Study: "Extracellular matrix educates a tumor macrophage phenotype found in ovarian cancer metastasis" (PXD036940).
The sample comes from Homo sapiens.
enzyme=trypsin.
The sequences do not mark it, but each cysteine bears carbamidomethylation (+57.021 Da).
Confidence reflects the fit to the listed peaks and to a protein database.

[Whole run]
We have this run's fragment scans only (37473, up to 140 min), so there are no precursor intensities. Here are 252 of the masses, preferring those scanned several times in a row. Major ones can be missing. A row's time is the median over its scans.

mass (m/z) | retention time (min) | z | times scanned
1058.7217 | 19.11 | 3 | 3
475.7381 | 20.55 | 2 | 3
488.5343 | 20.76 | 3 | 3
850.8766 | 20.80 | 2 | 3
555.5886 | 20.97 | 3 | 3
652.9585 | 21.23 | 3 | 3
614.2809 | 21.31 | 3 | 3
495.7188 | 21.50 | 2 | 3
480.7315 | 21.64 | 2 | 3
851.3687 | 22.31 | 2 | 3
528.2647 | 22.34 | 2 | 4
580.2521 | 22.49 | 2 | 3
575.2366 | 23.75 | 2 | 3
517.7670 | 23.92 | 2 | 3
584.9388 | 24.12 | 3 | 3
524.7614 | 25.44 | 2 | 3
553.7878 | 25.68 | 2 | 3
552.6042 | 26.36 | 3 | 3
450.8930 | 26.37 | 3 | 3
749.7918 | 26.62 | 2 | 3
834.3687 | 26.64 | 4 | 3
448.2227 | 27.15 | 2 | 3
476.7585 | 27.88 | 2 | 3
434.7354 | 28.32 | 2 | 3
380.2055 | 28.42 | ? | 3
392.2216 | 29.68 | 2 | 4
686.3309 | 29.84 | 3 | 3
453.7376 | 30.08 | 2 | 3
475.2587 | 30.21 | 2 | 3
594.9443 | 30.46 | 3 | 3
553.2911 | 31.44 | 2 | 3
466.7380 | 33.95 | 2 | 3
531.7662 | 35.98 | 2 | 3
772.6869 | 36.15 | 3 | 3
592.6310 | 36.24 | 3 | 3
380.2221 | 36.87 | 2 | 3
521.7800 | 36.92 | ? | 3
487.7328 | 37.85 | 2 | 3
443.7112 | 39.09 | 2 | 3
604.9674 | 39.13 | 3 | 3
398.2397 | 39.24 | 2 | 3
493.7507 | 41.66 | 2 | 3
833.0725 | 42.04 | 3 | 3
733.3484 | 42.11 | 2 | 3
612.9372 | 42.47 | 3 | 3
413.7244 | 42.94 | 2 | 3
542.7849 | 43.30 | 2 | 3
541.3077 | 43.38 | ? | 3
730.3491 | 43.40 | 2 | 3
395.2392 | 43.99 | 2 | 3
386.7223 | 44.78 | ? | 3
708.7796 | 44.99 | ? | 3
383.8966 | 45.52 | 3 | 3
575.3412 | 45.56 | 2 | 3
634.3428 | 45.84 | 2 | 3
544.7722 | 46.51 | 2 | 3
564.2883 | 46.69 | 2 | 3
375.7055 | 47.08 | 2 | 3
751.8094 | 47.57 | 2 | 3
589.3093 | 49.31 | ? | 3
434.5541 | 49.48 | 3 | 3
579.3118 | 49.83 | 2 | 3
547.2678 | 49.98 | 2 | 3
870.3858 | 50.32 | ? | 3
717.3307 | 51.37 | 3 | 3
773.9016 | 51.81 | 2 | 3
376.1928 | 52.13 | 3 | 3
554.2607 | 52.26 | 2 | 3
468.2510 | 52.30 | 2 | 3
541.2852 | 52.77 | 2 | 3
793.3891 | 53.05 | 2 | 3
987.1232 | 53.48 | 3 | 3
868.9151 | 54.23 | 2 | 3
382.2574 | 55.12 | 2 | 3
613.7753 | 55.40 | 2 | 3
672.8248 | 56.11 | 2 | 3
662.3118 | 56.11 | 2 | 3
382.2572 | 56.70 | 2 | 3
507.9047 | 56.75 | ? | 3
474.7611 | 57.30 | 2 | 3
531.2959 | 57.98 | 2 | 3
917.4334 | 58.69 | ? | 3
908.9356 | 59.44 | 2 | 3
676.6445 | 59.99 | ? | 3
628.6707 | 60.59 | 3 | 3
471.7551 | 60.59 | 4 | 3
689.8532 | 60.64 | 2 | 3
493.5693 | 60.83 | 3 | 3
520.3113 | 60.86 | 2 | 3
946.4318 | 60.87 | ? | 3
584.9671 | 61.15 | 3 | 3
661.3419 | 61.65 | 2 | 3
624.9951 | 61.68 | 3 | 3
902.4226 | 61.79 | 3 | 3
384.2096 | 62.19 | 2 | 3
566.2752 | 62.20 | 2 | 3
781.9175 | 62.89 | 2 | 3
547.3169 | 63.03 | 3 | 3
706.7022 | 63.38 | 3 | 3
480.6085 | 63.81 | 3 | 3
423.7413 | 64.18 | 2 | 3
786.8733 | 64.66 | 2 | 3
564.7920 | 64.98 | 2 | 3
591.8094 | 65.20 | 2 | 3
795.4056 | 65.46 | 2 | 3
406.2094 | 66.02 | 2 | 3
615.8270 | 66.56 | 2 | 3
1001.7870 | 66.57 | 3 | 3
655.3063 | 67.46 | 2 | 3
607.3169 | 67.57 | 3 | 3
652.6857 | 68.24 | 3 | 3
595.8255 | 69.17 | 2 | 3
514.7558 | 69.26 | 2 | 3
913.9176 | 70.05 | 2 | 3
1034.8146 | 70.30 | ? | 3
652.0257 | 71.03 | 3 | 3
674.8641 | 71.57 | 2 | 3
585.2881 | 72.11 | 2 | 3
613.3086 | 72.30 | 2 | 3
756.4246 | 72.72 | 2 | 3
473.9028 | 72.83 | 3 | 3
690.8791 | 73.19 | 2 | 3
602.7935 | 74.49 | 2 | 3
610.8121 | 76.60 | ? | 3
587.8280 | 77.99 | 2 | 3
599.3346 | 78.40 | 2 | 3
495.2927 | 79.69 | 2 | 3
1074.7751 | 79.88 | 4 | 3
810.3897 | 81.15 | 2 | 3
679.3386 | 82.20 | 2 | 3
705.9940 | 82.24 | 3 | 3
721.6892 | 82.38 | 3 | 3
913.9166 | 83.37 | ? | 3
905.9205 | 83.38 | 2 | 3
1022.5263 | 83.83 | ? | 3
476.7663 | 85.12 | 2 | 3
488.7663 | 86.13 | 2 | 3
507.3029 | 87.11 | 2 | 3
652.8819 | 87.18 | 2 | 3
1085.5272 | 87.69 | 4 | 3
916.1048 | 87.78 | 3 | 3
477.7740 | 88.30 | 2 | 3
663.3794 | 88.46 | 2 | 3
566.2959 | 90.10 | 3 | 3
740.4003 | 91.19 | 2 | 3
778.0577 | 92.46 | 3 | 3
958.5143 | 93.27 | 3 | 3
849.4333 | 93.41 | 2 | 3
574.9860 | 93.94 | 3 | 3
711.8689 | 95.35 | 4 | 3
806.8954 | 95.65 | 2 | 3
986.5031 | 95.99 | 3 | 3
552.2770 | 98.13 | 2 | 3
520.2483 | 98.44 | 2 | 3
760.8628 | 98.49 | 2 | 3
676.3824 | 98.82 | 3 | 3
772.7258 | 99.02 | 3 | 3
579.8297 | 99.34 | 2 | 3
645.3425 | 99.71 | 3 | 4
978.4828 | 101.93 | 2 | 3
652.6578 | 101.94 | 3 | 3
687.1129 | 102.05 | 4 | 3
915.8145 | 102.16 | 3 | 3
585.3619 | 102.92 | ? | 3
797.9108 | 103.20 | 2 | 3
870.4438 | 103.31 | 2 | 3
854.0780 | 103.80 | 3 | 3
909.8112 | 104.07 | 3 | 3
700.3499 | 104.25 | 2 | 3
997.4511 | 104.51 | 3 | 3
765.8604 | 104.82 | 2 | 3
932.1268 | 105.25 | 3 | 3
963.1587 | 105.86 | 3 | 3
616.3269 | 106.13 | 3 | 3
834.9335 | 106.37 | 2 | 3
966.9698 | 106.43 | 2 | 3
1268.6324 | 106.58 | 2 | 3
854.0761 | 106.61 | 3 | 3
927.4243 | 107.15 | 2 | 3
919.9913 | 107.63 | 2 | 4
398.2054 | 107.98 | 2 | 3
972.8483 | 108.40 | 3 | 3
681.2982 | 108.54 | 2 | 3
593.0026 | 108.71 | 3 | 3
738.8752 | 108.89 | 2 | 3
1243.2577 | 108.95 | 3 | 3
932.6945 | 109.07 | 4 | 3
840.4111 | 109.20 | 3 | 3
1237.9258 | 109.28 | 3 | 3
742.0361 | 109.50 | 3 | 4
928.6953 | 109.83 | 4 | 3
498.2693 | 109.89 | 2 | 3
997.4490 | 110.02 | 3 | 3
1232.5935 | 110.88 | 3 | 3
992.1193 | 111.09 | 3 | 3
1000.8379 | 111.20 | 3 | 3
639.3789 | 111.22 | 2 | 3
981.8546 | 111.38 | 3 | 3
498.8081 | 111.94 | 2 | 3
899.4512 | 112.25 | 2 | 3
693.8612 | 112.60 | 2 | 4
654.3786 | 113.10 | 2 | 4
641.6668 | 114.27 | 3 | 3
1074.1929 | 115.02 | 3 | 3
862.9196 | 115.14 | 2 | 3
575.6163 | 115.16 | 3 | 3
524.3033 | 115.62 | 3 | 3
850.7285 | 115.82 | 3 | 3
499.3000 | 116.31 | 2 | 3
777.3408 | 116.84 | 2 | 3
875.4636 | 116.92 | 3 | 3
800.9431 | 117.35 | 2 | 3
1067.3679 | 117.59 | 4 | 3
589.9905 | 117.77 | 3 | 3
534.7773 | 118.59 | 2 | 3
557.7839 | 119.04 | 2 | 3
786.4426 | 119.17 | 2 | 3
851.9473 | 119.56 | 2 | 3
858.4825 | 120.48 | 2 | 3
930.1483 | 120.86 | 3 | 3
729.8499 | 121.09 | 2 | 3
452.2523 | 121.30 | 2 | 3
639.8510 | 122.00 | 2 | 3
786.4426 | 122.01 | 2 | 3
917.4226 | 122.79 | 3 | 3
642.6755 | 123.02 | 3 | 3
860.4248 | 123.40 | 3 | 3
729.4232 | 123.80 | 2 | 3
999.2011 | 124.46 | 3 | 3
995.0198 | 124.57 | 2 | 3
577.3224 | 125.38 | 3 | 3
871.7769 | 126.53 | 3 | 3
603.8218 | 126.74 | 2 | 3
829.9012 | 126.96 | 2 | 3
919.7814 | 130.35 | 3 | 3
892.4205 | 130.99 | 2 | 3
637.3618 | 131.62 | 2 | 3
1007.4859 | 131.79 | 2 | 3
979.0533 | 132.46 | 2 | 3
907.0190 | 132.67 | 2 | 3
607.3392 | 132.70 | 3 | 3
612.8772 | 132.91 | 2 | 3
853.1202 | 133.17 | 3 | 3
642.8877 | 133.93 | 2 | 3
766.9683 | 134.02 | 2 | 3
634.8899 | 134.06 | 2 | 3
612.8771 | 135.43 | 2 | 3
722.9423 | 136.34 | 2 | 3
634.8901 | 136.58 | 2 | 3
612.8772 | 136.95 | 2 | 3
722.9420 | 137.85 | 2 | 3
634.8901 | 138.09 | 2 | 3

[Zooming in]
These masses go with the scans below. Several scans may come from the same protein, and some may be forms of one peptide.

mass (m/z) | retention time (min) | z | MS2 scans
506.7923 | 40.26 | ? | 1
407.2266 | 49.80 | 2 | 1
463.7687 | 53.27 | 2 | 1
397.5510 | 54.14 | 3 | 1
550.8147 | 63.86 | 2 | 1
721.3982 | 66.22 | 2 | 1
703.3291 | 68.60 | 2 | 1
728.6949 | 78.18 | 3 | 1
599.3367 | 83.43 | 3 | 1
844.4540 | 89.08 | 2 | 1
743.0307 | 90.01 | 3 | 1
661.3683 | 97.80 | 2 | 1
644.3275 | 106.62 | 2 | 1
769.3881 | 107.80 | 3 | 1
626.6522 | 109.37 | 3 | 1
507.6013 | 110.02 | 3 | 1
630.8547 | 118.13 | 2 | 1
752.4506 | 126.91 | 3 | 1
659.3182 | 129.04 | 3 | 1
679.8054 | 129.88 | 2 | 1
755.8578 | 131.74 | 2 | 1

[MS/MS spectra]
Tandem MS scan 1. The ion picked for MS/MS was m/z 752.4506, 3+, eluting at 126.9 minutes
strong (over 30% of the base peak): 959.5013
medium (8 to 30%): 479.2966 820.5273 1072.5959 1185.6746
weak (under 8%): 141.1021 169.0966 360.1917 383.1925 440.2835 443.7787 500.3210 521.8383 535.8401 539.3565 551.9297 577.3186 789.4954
Ion assignments: a2 at 141.1021 | b2 at 169.0966 | int(PGLN(+0.98)) at 383.1925 | b10++ at 479.2966 | b11++ at 535.8401 | y5 at 577.3186 | b9 at 820.5273 | y9 at 959.5013 | y10 at 1072.5959 | y11 at 1185.6746
Possible peptides:
  APLGGVILVHLIIPGLN(+0.98)ETTVK (fairly high, 85%)
From: Target of Nesh-SH3 (ABI3BP, Q7Z7G0)

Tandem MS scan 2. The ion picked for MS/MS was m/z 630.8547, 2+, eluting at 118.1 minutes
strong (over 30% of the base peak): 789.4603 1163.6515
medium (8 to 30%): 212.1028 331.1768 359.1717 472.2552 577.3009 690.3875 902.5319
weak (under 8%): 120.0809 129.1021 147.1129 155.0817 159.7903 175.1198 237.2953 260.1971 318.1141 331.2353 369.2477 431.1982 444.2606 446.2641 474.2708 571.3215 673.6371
Ion assignments: immonium F at 120.0809 | y1-H2O at 129.1021 | y1 at 147.1129 | b2 at 155.0817 | b3 at 212.1028 | y2 at 260.1971 | int(MDA) at 318.1141 | a4 at 331.1768 | y3 at 331.2353 | b4 at 359.1717 | int(IMDA) at 431.1982 | a5 at 444.2606 | y4 at 446.2641 | b5 at 472.2552 | b6 at 571.3215 | y5 at 577.3009 | y6 at 690.3875 | y7 at 789.4603 | y8 at 902.5319 | y11 at 1163.6515
Possible peptides:
  PGGFLVIMDALK (high, 99%)
From: Nicotinamide N-methyltransferase (NNMT, P40261)

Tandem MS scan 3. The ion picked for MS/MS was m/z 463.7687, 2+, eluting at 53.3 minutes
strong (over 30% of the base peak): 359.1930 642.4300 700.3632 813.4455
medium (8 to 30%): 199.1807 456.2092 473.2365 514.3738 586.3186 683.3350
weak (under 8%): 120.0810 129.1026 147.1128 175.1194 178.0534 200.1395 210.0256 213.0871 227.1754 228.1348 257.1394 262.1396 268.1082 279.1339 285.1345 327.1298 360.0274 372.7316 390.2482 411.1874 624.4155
Ion assignments: y1-H2O at 129.1026 | y1 at 147.1128 | a2 at 199.1807 | int(LN-CO) at 200.1395 | int(PN(+0.98)) at 213.0871 | b2 at 227.1754 | int(LN) at 228.1348 | y2 at 262.1396 | int(NPN(+0.98)) at 327.1298 | y3 at 359.1930 | y4-NH3 at 456.2092 | y4 at 473.2365 | y5 at 586.3186 | y6-NH3 at 683.3350 | y6 at 700.3632 | y7 at 813.4455
Possible peptides:
  LLNINPN(+0.98)K (high, 99%)
From: Lysosome-associated membrane glycoprotein 1 (LAMP1, P11279)

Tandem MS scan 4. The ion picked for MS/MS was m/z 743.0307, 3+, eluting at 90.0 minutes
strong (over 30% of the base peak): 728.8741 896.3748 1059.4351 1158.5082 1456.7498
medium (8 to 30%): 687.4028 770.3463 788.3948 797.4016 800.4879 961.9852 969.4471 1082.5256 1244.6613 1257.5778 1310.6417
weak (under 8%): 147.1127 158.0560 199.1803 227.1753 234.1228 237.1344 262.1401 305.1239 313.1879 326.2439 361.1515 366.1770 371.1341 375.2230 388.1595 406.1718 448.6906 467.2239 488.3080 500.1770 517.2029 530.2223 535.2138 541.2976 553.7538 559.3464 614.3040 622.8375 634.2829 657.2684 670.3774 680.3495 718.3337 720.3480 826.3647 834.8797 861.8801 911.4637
Ion assignments: y1 at 147.1127 | b1 at 158.0560 | int(LL-CO) at 199.1803 | int(LL) at 227.1753 | int(VH) at 237.1344 | y2 at 262.1401 | b2 at 305.1239 | int(IQA) at 313.1879 | int(EVH) at 366.1770 | y3 at 375.2230 | b3-H2O at 388.1595 | b3 at 406.1718 | int(TEVH) at 467.2239 | y4 at 488.3080 | b4-H2O at 517.2029 | b4 at 535.2138 | y10++ at 541.2976 | y5 at 559.3464 | y11++ at 622.8375 | b5 at 634.2829 | y6-NH3 at 670.3774 | y12++ at 680.3495 | y6 at 687.4028 | y13++ at 728.8741 | y14-H2O++ at 788.3948 | y14++ at 797.4016 | y7 at 800.4879 | b14-NH3++ at 826.3647 | b14++ at 834.8797 | b15-NH3++ at 861.8801 | y16++ at 911.4637 | y17++ at 961.9852 | y11 at 1244.6613 | y13 at 1456.7498
Possible peptides:
  (+43.01)-NFTEVHPDYGSHIQALLDK (fairly high, 90%)
From: Catalase (CAT, P04040)

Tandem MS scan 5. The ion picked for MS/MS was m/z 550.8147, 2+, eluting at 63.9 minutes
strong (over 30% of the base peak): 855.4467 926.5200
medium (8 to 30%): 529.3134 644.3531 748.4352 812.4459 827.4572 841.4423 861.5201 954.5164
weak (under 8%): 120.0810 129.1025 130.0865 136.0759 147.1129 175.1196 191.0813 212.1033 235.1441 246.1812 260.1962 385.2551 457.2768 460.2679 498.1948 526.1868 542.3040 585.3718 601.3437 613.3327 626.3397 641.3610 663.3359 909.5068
Ion assignments: immonium F at 120.0810 | y1-H2O at 129.1025 | y1-NH3 at 130.0865 | y1 at 147.1129 | b1 at 191.0813 | int(PN) at 212.1033 | y2 at 246.1812 | y4 at 457.2768 | b3 at 460.2679 | p-NH3++ at 542.3040 | b5-H2O at 626.3397 | y6 at 641.3610 | b5 at 644.3531 | a7 at 827.4572 | b7 at 855.4467 | a8 at 926.5200 | b8 at 954.5164
Possible peptides:
  (+43.01)-FLRPSPNVK (fairly high, 85%)
From: Target of Nesh-SH3 (ABI3BP, Q7Z7G0)

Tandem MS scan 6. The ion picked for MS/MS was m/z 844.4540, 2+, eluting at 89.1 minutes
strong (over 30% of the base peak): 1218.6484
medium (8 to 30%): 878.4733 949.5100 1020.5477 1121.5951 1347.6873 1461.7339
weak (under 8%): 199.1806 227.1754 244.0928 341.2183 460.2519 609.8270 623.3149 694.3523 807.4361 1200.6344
Ion assignments: a2 at 199.1806 | b2 at 227.1754 | int(NE) at 244.0928 | b3 at 341.2183 | y4 at 460.2519 | y12++ at 609.8270 | y5 at 623.3149 | y6 at 694.3523 | y7 at 807.4361 | y8 at 878.4733 | y9 at 949.5100 | y10 at 1020.5477 | y11 at 1121.5951 | y12-H2O at 1200.6344 | y12 at 1218.6484 | y13 at 1347.6873 | y14 at 1461.7339
Possible peptides:
  IINEPTAAAIAYGLDR (high, 99%)
From: Heat shock 70 kDa protein 1A (HSPA1A, P0DMV8) (or a close relative)

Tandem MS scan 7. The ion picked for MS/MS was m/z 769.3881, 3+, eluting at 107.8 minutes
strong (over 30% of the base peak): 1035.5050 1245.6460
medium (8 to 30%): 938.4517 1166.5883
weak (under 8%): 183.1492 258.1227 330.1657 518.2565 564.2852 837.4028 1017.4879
Ion assignments: b3 at 330.1657 | y8++ at 518.2565 | y4 at 564.2852 | y6 at 837.4028 | y7 at 938.4517 | y8-H2O at 1017.4879 | y8 at 1035.5050 | y10 at 1245.6460
Possible peptides:
  ITN(+0.98)ISAVEMTPLPTCLQFNR (fairly high, 90%)
From: Plexin domain-containing protein 2 (PLXDC2, Q6UX71)

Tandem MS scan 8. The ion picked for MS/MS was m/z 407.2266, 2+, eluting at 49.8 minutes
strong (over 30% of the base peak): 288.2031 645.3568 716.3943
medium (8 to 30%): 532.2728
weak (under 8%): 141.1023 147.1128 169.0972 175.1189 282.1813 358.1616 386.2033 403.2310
Ion assignments: a2 at 141.1023 | b2 at 169.0972 | y1 at 175.1189 | b3 at 282.1813 | y2 at 288.2031 | int(LED) at 358.1616 | y3-NH3 at 386.2033 | y3 at 403.2310 | y4 at 532.2728 | y5 at 645.3568 | y6 at 716.3943
Possible peptides:
  PALEDLR (high, 99%)
From: Apolipoprotein A-I (APOA1, P02647)

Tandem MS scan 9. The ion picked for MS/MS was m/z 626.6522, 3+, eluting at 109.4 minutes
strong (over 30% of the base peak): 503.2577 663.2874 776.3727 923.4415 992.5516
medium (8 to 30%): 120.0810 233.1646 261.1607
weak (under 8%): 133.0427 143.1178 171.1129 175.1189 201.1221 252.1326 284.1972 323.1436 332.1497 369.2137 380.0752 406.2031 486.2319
Ion assignments: immonium F at 120.0810 | immonium C(cam) at 133.0427 | a2 at 143.1178 | b2 at 171.1129 | y1 at 175.1189 | int(FI-CO) at 233.1646 | y5++ at 252.1326 | int(FI) at 261.1607 | b3 at 284.1972 | y6-H2O++ at 323.1436 | y6++ at 332.1497 | y4 at 406.2031 | y5-NH3 at 486.2319 | y5 at 503.2577 | y6 at 663.2874 | y7 at 776.3727 | y8 at 923.4415
Possible peptides:
  GIILDSVDAAFICPGSSR (fairly high, 90%)
From: Hemopexin (HPX, P02790)

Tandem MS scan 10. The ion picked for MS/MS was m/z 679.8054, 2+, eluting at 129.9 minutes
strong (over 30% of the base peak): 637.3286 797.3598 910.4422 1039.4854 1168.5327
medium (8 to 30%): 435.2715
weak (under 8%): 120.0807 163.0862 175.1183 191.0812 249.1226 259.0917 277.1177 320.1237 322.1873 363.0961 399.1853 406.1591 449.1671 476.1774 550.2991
Ion assignments: immonium F at 120.0807 | a1 at 163.0862 | y1 at 175.1183 | b1 at 191.0812 | int(EE) at 259.0917 | b2 at 320.1237 | y2 at 322.1873 | int(CSD) at 363.0961 | y6++ at 399.1853 | y3 at 435.2715 | b3 at 449.1671 | int(LCSD) at 476.1774 | y4 at 550.2991 | y5 at 637.3286 | y6 at 797.3598 | y7 at 910.4422 | y8 at 1039.4854 | y9 at 1168.5327
Possible peptides:
  (+43.01)-FEELCSDLFR (fairly high, 85%)
From: Heat shock 70 kDa protein 1A (HSPA1A, P0DMV8) (or a close relative)

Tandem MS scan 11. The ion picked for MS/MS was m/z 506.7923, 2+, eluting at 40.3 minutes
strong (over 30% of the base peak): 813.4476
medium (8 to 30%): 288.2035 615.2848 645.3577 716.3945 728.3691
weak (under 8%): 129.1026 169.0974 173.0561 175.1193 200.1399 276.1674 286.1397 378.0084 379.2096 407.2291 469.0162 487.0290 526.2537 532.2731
Against scan 8, the neutral mass is about 199.13 Da heavier. The peaks in common include that scan's y1, y2, y4, y5 and y6.
Ion assignments: int(PA) at 169.0974 | y1 at 175.1193 | b2 at 200.1399 | y2 at 288.2035 | y7++ at 407.2291 | int(PALED) at 526.2537 | y4 at 532.2731 | y5 at 645.3577 | y6 at 716.3945 | y7 at 813.4476
Possible peptides:
  AKPALEDLR (high, 99%)
From: Apolipoprotein A-I (APOA1, P02647)

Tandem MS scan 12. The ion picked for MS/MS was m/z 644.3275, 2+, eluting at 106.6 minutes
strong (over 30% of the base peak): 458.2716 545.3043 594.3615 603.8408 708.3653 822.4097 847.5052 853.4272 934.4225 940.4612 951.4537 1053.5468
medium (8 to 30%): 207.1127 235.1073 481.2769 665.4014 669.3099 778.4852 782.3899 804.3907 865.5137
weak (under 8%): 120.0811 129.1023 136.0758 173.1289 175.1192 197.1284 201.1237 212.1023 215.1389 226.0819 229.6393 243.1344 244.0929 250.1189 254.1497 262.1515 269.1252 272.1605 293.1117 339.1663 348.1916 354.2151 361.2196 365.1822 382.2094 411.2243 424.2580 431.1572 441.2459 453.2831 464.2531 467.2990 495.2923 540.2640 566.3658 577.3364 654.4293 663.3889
Ion assignments: immonium F at 120.0811 | y1-H2O at 129.1023 | immonium Y at 136.0758 | a2 at 207.1127 | b2 at 235.1073 | int(LSA-H2O) at 254.1497 | int(LSA) at 272.1605 | b3 at 348.1916 | y3 at 411.2243 | y4 at 540.2640 | y5 at 669.3099 | y6 at 782.3899 | y7 at 853.4272 | y8 at 940.4612 | y9 at 1053.5468
Possible peptides:
  SFLSALEEYTK (high, 99%)
From: Apolipoprotein A-I (APOA1, P02647)

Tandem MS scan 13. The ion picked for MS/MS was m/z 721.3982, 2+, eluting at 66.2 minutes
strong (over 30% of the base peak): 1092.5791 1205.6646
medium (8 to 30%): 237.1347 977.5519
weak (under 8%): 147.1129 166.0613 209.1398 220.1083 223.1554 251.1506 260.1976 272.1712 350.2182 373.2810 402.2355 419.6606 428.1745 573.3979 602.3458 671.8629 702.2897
Ion assignments: y1 at 147.1129 | a2 at 209.1398 | int(HI-CO) at 223.1554 | b2 at 237.1347 | int(HI) at 251.1506 | y2 at 260.1976 | b3 at 350.2182 | y3 at 373.2810 | y5 at 573.3979 | y12++ at 671.8629 | y9 at 977.5519 | y10 at 1092.5791 | y11 at 1205.6646
Possible peptides:
  VHIN(+0.98)TTSDSILLK (high, 99%)
From: Target of Nesh-SH3 (ABI3BP, Q7Z7G0)

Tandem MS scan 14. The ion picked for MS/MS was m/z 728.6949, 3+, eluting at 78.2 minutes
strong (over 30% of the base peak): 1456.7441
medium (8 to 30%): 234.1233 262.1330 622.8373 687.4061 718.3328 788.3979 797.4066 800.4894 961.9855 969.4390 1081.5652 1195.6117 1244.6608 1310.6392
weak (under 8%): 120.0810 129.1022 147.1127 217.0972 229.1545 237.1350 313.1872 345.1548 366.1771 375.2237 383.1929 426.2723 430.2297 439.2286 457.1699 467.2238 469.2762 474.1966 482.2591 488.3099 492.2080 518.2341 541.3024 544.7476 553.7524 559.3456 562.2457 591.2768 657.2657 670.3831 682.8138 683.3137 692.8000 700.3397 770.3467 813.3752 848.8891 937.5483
Compared with scan 4, this peptide measures about 43.01 Da lighter. Recurring here: that scan's y5, y6, y7, y10++, y11, y11++, y13 and y14++. Moved by the same mass, divided by the ion's charge: that scan's b4 to 492.2080, b5 to 591.2768, b14++ to 813.3752.
Ion assignments: immonium F at 120.0810 | y1-H2O at 129.1022 | y1 at 147.1127 | a2 at 234.1233 | int(VH) at 237.1350 | int(IQA) at 313.1872 | b3-H2O at 345.1548 | int(EVH) at 366.1771 | y3 at 375.2237 | int(IQAL) at 426.2723 | int(TEVH) at 467.2238 | y8++ at 469.2762 | b4-H2O at 474.1966 | y4 at 488.3099 | b4 at 492.2080 | y10++ at 541.3024 | y5 at 559.3456 | b5 at 591.2768 | y11++ at 622.8373 | int(PDYGSH) at 657.2657 | y6-NH3 at 670.3831 | y6 at 687.4061 | b12++ at 692.8000 | y14-H2O++ at 788.3979 | y14++ at 797.4066 | y7 at 800.4894 | b14++ at 813.3752 | b15++ at 848.8891 | y8 at 937.5483 | b17++ at 961.9855 | y11 at 1244.6608 | y13 at 1456.7441
Possible peptides:
  NFTEVHPDYGSHIQALLDK (high, 99%)
From: Catalase (CAT, P04040)

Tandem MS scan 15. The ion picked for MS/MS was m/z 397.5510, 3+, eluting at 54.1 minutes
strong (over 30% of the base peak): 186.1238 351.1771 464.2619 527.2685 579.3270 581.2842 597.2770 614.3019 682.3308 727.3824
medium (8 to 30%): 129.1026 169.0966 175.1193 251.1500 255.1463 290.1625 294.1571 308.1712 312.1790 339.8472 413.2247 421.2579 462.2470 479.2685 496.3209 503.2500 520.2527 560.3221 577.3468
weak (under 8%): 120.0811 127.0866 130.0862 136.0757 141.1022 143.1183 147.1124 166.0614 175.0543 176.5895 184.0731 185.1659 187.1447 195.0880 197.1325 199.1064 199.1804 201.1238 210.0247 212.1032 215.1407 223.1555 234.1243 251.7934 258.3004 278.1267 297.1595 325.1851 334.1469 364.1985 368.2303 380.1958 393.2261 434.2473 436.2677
Ion assignments: a1 at 129.1026 | y1 at 175.1193 | int(HG) at 195.0880 | int(LS) at 201.1238 | b2 at 294.1571 | int(HGI) at 308.1712 | y2 at 312.1790 | b3 at 351.1771 | y6++ at 364.1985 | y3 at 413.2247 | int(HGIL) at 421.2579 | a4 at 436.2677 | b4 at 464.2619 | y4 at 527.2685 | b5 at 577.3468 | y5-NH3 at 597.2770 | y5 at 614.3019 | y6 at 727.3824
Possible peptides:
  (+43.01)-IHGILSNTHR (medium, 75%)
From: Plexin domain-containing protein 2 (PLXDC2, Q6UX71), if the peptide is right

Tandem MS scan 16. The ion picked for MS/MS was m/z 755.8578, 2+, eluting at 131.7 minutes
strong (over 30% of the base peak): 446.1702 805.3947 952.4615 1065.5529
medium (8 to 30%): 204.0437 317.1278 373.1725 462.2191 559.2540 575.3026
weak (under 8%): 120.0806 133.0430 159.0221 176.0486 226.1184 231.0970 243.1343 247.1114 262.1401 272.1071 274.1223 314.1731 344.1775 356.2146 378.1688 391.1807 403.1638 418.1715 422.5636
Ion assignments: immonium F at 120.0806 | immonium C(cam) at 133.0430 | a1 at 176.0486 | b1 at 204.0437 | int(TE) at 231.0970 | int(LE) at 243.1343 | y2 at 262.1401 | int(ELA) at 314.1731 | b2 at 317.1278 | y3-H2O at 373.1725 | int(FTE) at 378.1688 | y3 at 391.1807 | a3 at 418.1715 | b3 at 446.1702 | y4 at 462.2191 | b4 at 559.2540 | y5 at 575.3026 | y7 at 805.3947 | y8 at 952.4615 | y9 at 1065.5529
Possible peptides:
  (+43.01)-CLELFTELAEDK (fairly high, 90%)
From: Heat shock protein HSP 90-alpha (HSP90AA1, P07900)

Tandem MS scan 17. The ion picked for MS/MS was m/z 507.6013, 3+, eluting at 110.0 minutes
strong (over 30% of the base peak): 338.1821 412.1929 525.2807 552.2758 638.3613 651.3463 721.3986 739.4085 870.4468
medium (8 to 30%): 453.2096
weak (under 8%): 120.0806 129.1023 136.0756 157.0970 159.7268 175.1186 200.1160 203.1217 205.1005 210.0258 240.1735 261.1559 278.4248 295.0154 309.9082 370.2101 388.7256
Ion assignments: immonium Y at 136.0756 | y1 at 175.1186 | b1 at 200.1160 | y2 at 338.1821 | b6++ at 370.2101 | b3 at 412.1929 | y3 at 453.2096 | b4 at 525.2807 | y4 at 552.2758 | b5 at 638.3613 | y5 at 651.3463 | b6-H2O at 721.3986 | b6 at 739.4085 | b7 at 870.4468
Possible peptides:
  (+43.01)-RPDLLTMVVDYR (fairly high, 85%)
From: Astrocytic phosphoprotein PEA-15 (PEA15, Q15121)

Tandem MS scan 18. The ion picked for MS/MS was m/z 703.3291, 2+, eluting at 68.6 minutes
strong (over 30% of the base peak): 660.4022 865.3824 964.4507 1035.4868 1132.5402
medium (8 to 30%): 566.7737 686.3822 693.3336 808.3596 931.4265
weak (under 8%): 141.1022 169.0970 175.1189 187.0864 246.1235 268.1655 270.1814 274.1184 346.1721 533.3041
Ion assignments: int(PA-CO) at 141.1022 | int(PA) at 169.0970 | y1 at 175.1189 | a2 at 246.1235 | int(PAV) at 268.1655 | b2 at 274.1184 | y5 at 533.3041 | y11++ at 566.7737 | y6 at 693.3336 | y7 at 808.3596 | y8 at 865.3824 | y9 at 964.4507 | y10 at 1035.4868 | y11 at 1132.5402
Possible peptides:
  SWPAVGN(+0.98)CSSALR (high, 99%)
From: Hemopexin (HPX, P02790)

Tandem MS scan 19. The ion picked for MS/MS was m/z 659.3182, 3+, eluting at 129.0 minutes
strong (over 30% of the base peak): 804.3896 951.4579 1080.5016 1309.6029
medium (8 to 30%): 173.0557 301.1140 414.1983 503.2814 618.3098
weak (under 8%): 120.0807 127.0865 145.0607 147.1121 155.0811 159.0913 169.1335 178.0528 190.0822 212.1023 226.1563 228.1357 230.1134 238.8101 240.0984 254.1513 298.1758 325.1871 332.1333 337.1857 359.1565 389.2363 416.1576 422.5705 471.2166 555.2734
Ion assignments: immonium F at 120.0807 | int(GP-CO) at 127.0865 | a1 at 145.0607 | y1 at 147.1121 | int(GP) at 155.0811 | immonium W at 159.0913 | b1 at 173.0557 | int(TQ-H2O) at 212.1023 | int(NL) at 228.1357 | int(TQ) at 230.1134 | int(GPV) at 254.1513 | int(PVT) at 298.1758 | b2 at 301.1140 | int(TQE) at 359.1565 | y3 at 389.2363 | b3 at 414.1983 | int(WDN) at 416.1576 | b4 at 471.2166 | y4 at 503.2814 | int(PVTQE) at 555.2734 | y5 at 618.3098 | y6 at 804.3896 | y7 at 951.4579 | y8 at 1080.5016 | y10 at 1309.6029
Possible peptides:
  (+43.01)-EQLGPVTQEFWDNLEK (fairly high, 90%)
From: Apolipoprotein A-I (APOA1, P02647)

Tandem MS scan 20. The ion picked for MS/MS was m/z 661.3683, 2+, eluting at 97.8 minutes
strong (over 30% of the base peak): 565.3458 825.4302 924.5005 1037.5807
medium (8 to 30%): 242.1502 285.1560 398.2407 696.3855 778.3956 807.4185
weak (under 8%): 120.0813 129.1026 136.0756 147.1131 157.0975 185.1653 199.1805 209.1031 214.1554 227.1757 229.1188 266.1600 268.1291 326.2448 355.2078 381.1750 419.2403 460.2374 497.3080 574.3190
Ion assignments: a1 at 129.1026 | y1 at 147.1131 | b1 at 157.0975 | int(AH) at 209.1031 | int(QI-CO) at 214.1554 | int(VE) at 229.1188 | int(QI) at 242.1502 | y2-H2O at 266.1600 | b2-NH3 at 268.1291 | b2 at 285.1560 | y3 at 355.2078 | b3 at 398.2407 | int(PLAH) at 419.2403 | b4 at 497.3080 | y5 at 565.3458 | y10-H2O++ at 574.3190 | y6 at 696.3855 | y7-H2O at 807.4185 | y7 at 825.4302 | y8 at 924.5005 | y9 at 1037.5807
Possible peptides:
  (+43.01)-LQIVEMPLAHK (fairly high, 85%)
From: Serpin H1 (SERPINH1, P50454)

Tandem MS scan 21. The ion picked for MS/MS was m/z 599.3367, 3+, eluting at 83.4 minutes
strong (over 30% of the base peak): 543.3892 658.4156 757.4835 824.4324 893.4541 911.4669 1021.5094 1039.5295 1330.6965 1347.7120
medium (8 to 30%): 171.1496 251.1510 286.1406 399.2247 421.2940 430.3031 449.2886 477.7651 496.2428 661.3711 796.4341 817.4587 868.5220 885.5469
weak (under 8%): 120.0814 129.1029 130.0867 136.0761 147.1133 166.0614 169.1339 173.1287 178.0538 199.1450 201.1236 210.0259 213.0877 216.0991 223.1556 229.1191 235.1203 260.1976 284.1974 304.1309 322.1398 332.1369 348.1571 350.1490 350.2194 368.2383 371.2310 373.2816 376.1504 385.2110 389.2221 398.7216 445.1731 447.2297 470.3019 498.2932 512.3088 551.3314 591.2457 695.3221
Ion assignments: y1-H2O at 129.1029 | y1-NH3 at 130.0867 | immonium Y at 136.0761 | y1 at 147.1133 | a2 at 171.1496 | b2 at 199.1450 | int(DI-CO) at 201.1236 | int(PN(+0.98)) at 213.0877 | int(SQ) at 216.0991 | int(LH-CO) at 223.1556 | int(DI) at 229.1191 | int(HP) at 235.1203 | int(LH) at 251.1510 | y2 at 260.1976 | int(IGL) at 284.1974 | int(DIG) at 286.1406 | int(HPN(+0.98)) at 350.1490 | int(VLH) at 350.2194 | y3 at 373.2816 | int(PN(+0.98)Y) at 376.1504 | int(VDIG) at 385.2110 | int(DIGL) at 399.2247 | a4 at 421.2940 | y4 at 430.3031 | b8-H2O++ at 447.2297 | b4 at 449.2886 | y5 at 543.3892 | int(PN(+0.98)YSQ) at 591.2457 | y6 at 658.4156 | b6 at 661.3711 | y7 at 757.4835 | a7 at 796.4341 | b7 at 824.4324 | y8-NH3 at 868.5220 | y8 at 885.5469 | b8-H2O at 893.4541 | b8 at 911.4669 | b9-H2O at 1021.5094 | b9 at 1039.5295 | y12-NH3 at 1330.6965 | y12 at 1347.7120
Possible peptides:
  VVLHPN(+0.98)YSQVDIGLIK (high, 98%)
From: Haptoglobin (HP, P00738)

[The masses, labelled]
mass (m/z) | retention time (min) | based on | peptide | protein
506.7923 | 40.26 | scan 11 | AKPALEDLR | APOA1
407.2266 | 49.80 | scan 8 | PALEDLR | APOA1
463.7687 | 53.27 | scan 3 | LLNINPN(+0.98)K | LAMP1
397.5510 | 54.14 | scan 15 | (+43.01)-IHGILSNTHR (uncertain) | PLXDC2, if the peptide is right
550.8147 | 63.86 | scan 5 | (+43.01)-FLRPSPNVK | ABI3BP
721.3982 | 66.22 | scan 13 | VHIN(+0.98)TTSDSILLK | ABI3BP
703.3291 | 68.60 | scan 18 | SWPAVGN(+0.98)CSSALR | HPX
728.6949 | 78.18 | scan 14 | NFTEVHPDYGSHIQALLDK | CAT
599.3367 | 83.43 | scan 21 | VVLHPN(+0.98)YSQVDIGLIK | HP
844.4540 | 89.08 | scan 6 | IINEPTAAAIAYGLDR | HSPA1A (or a close relative)
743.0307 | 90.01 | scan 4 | (+43.01)-NFTEVHPDYGSHIQALLDK | CAT
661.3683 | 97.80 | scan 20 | (+43.01)-LQIVEMPLAHK | SERPINH1
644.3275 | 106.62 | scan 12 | SFLSALEEYTK | APOA1
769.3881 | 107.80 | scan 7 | ITN(+0.98)ISAVEMTPLPTCLQFNR | PLXDC2
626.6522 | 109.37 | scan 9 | GIILDSVDAAFICPGSSR | HPX
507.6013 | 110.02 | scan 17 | (+43.01)-RPDLLTMVVDYR | PEA15
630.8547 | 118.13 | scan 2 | PGGFLVIMDALK | NNMT
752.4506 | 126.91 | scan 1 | APLGGVILVHLIIPGLN(+0.98)ETTVK | ABI3BP
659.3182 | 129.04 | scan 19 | (+43.01)-EQLGPVTQEFWDNLEK | APOA1
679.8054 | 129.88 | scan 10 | (+43.01)-FEELCSDLFR | HSPA1A (or a close relative)
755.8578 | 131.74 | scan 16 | (+43.01)-CLELFTELAEDK | HSP90AA1

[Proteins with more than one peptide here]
- Scans 1, 5 and 13: 3 peptides of Target of Nesh-SH3 (ABI3BP, Q7Z7G0). These scans cover residues 34-55 and 265-286 of its 1068 residues.
- Scans 6 and 10: 2 peptides of Heat shock 70 kDa protein 1A (HSPA1A, P0DMV8). These scans cover residues 172-187 and 302-311 of its 641 residues. Each could also come from a close relative.
- Scans 8, 11, 12 and 19: 4 peptides of Apolipoprotein A-I (APOA1, P02647). These scans cover residues 86-101, 231-239 and 252-262 of its 267 residues.
- Scans 9 and 18: 2 peptides of Hemopexin (HPX, P02790). These scans cover residues 181-193 and 354-371 of its 462 residues.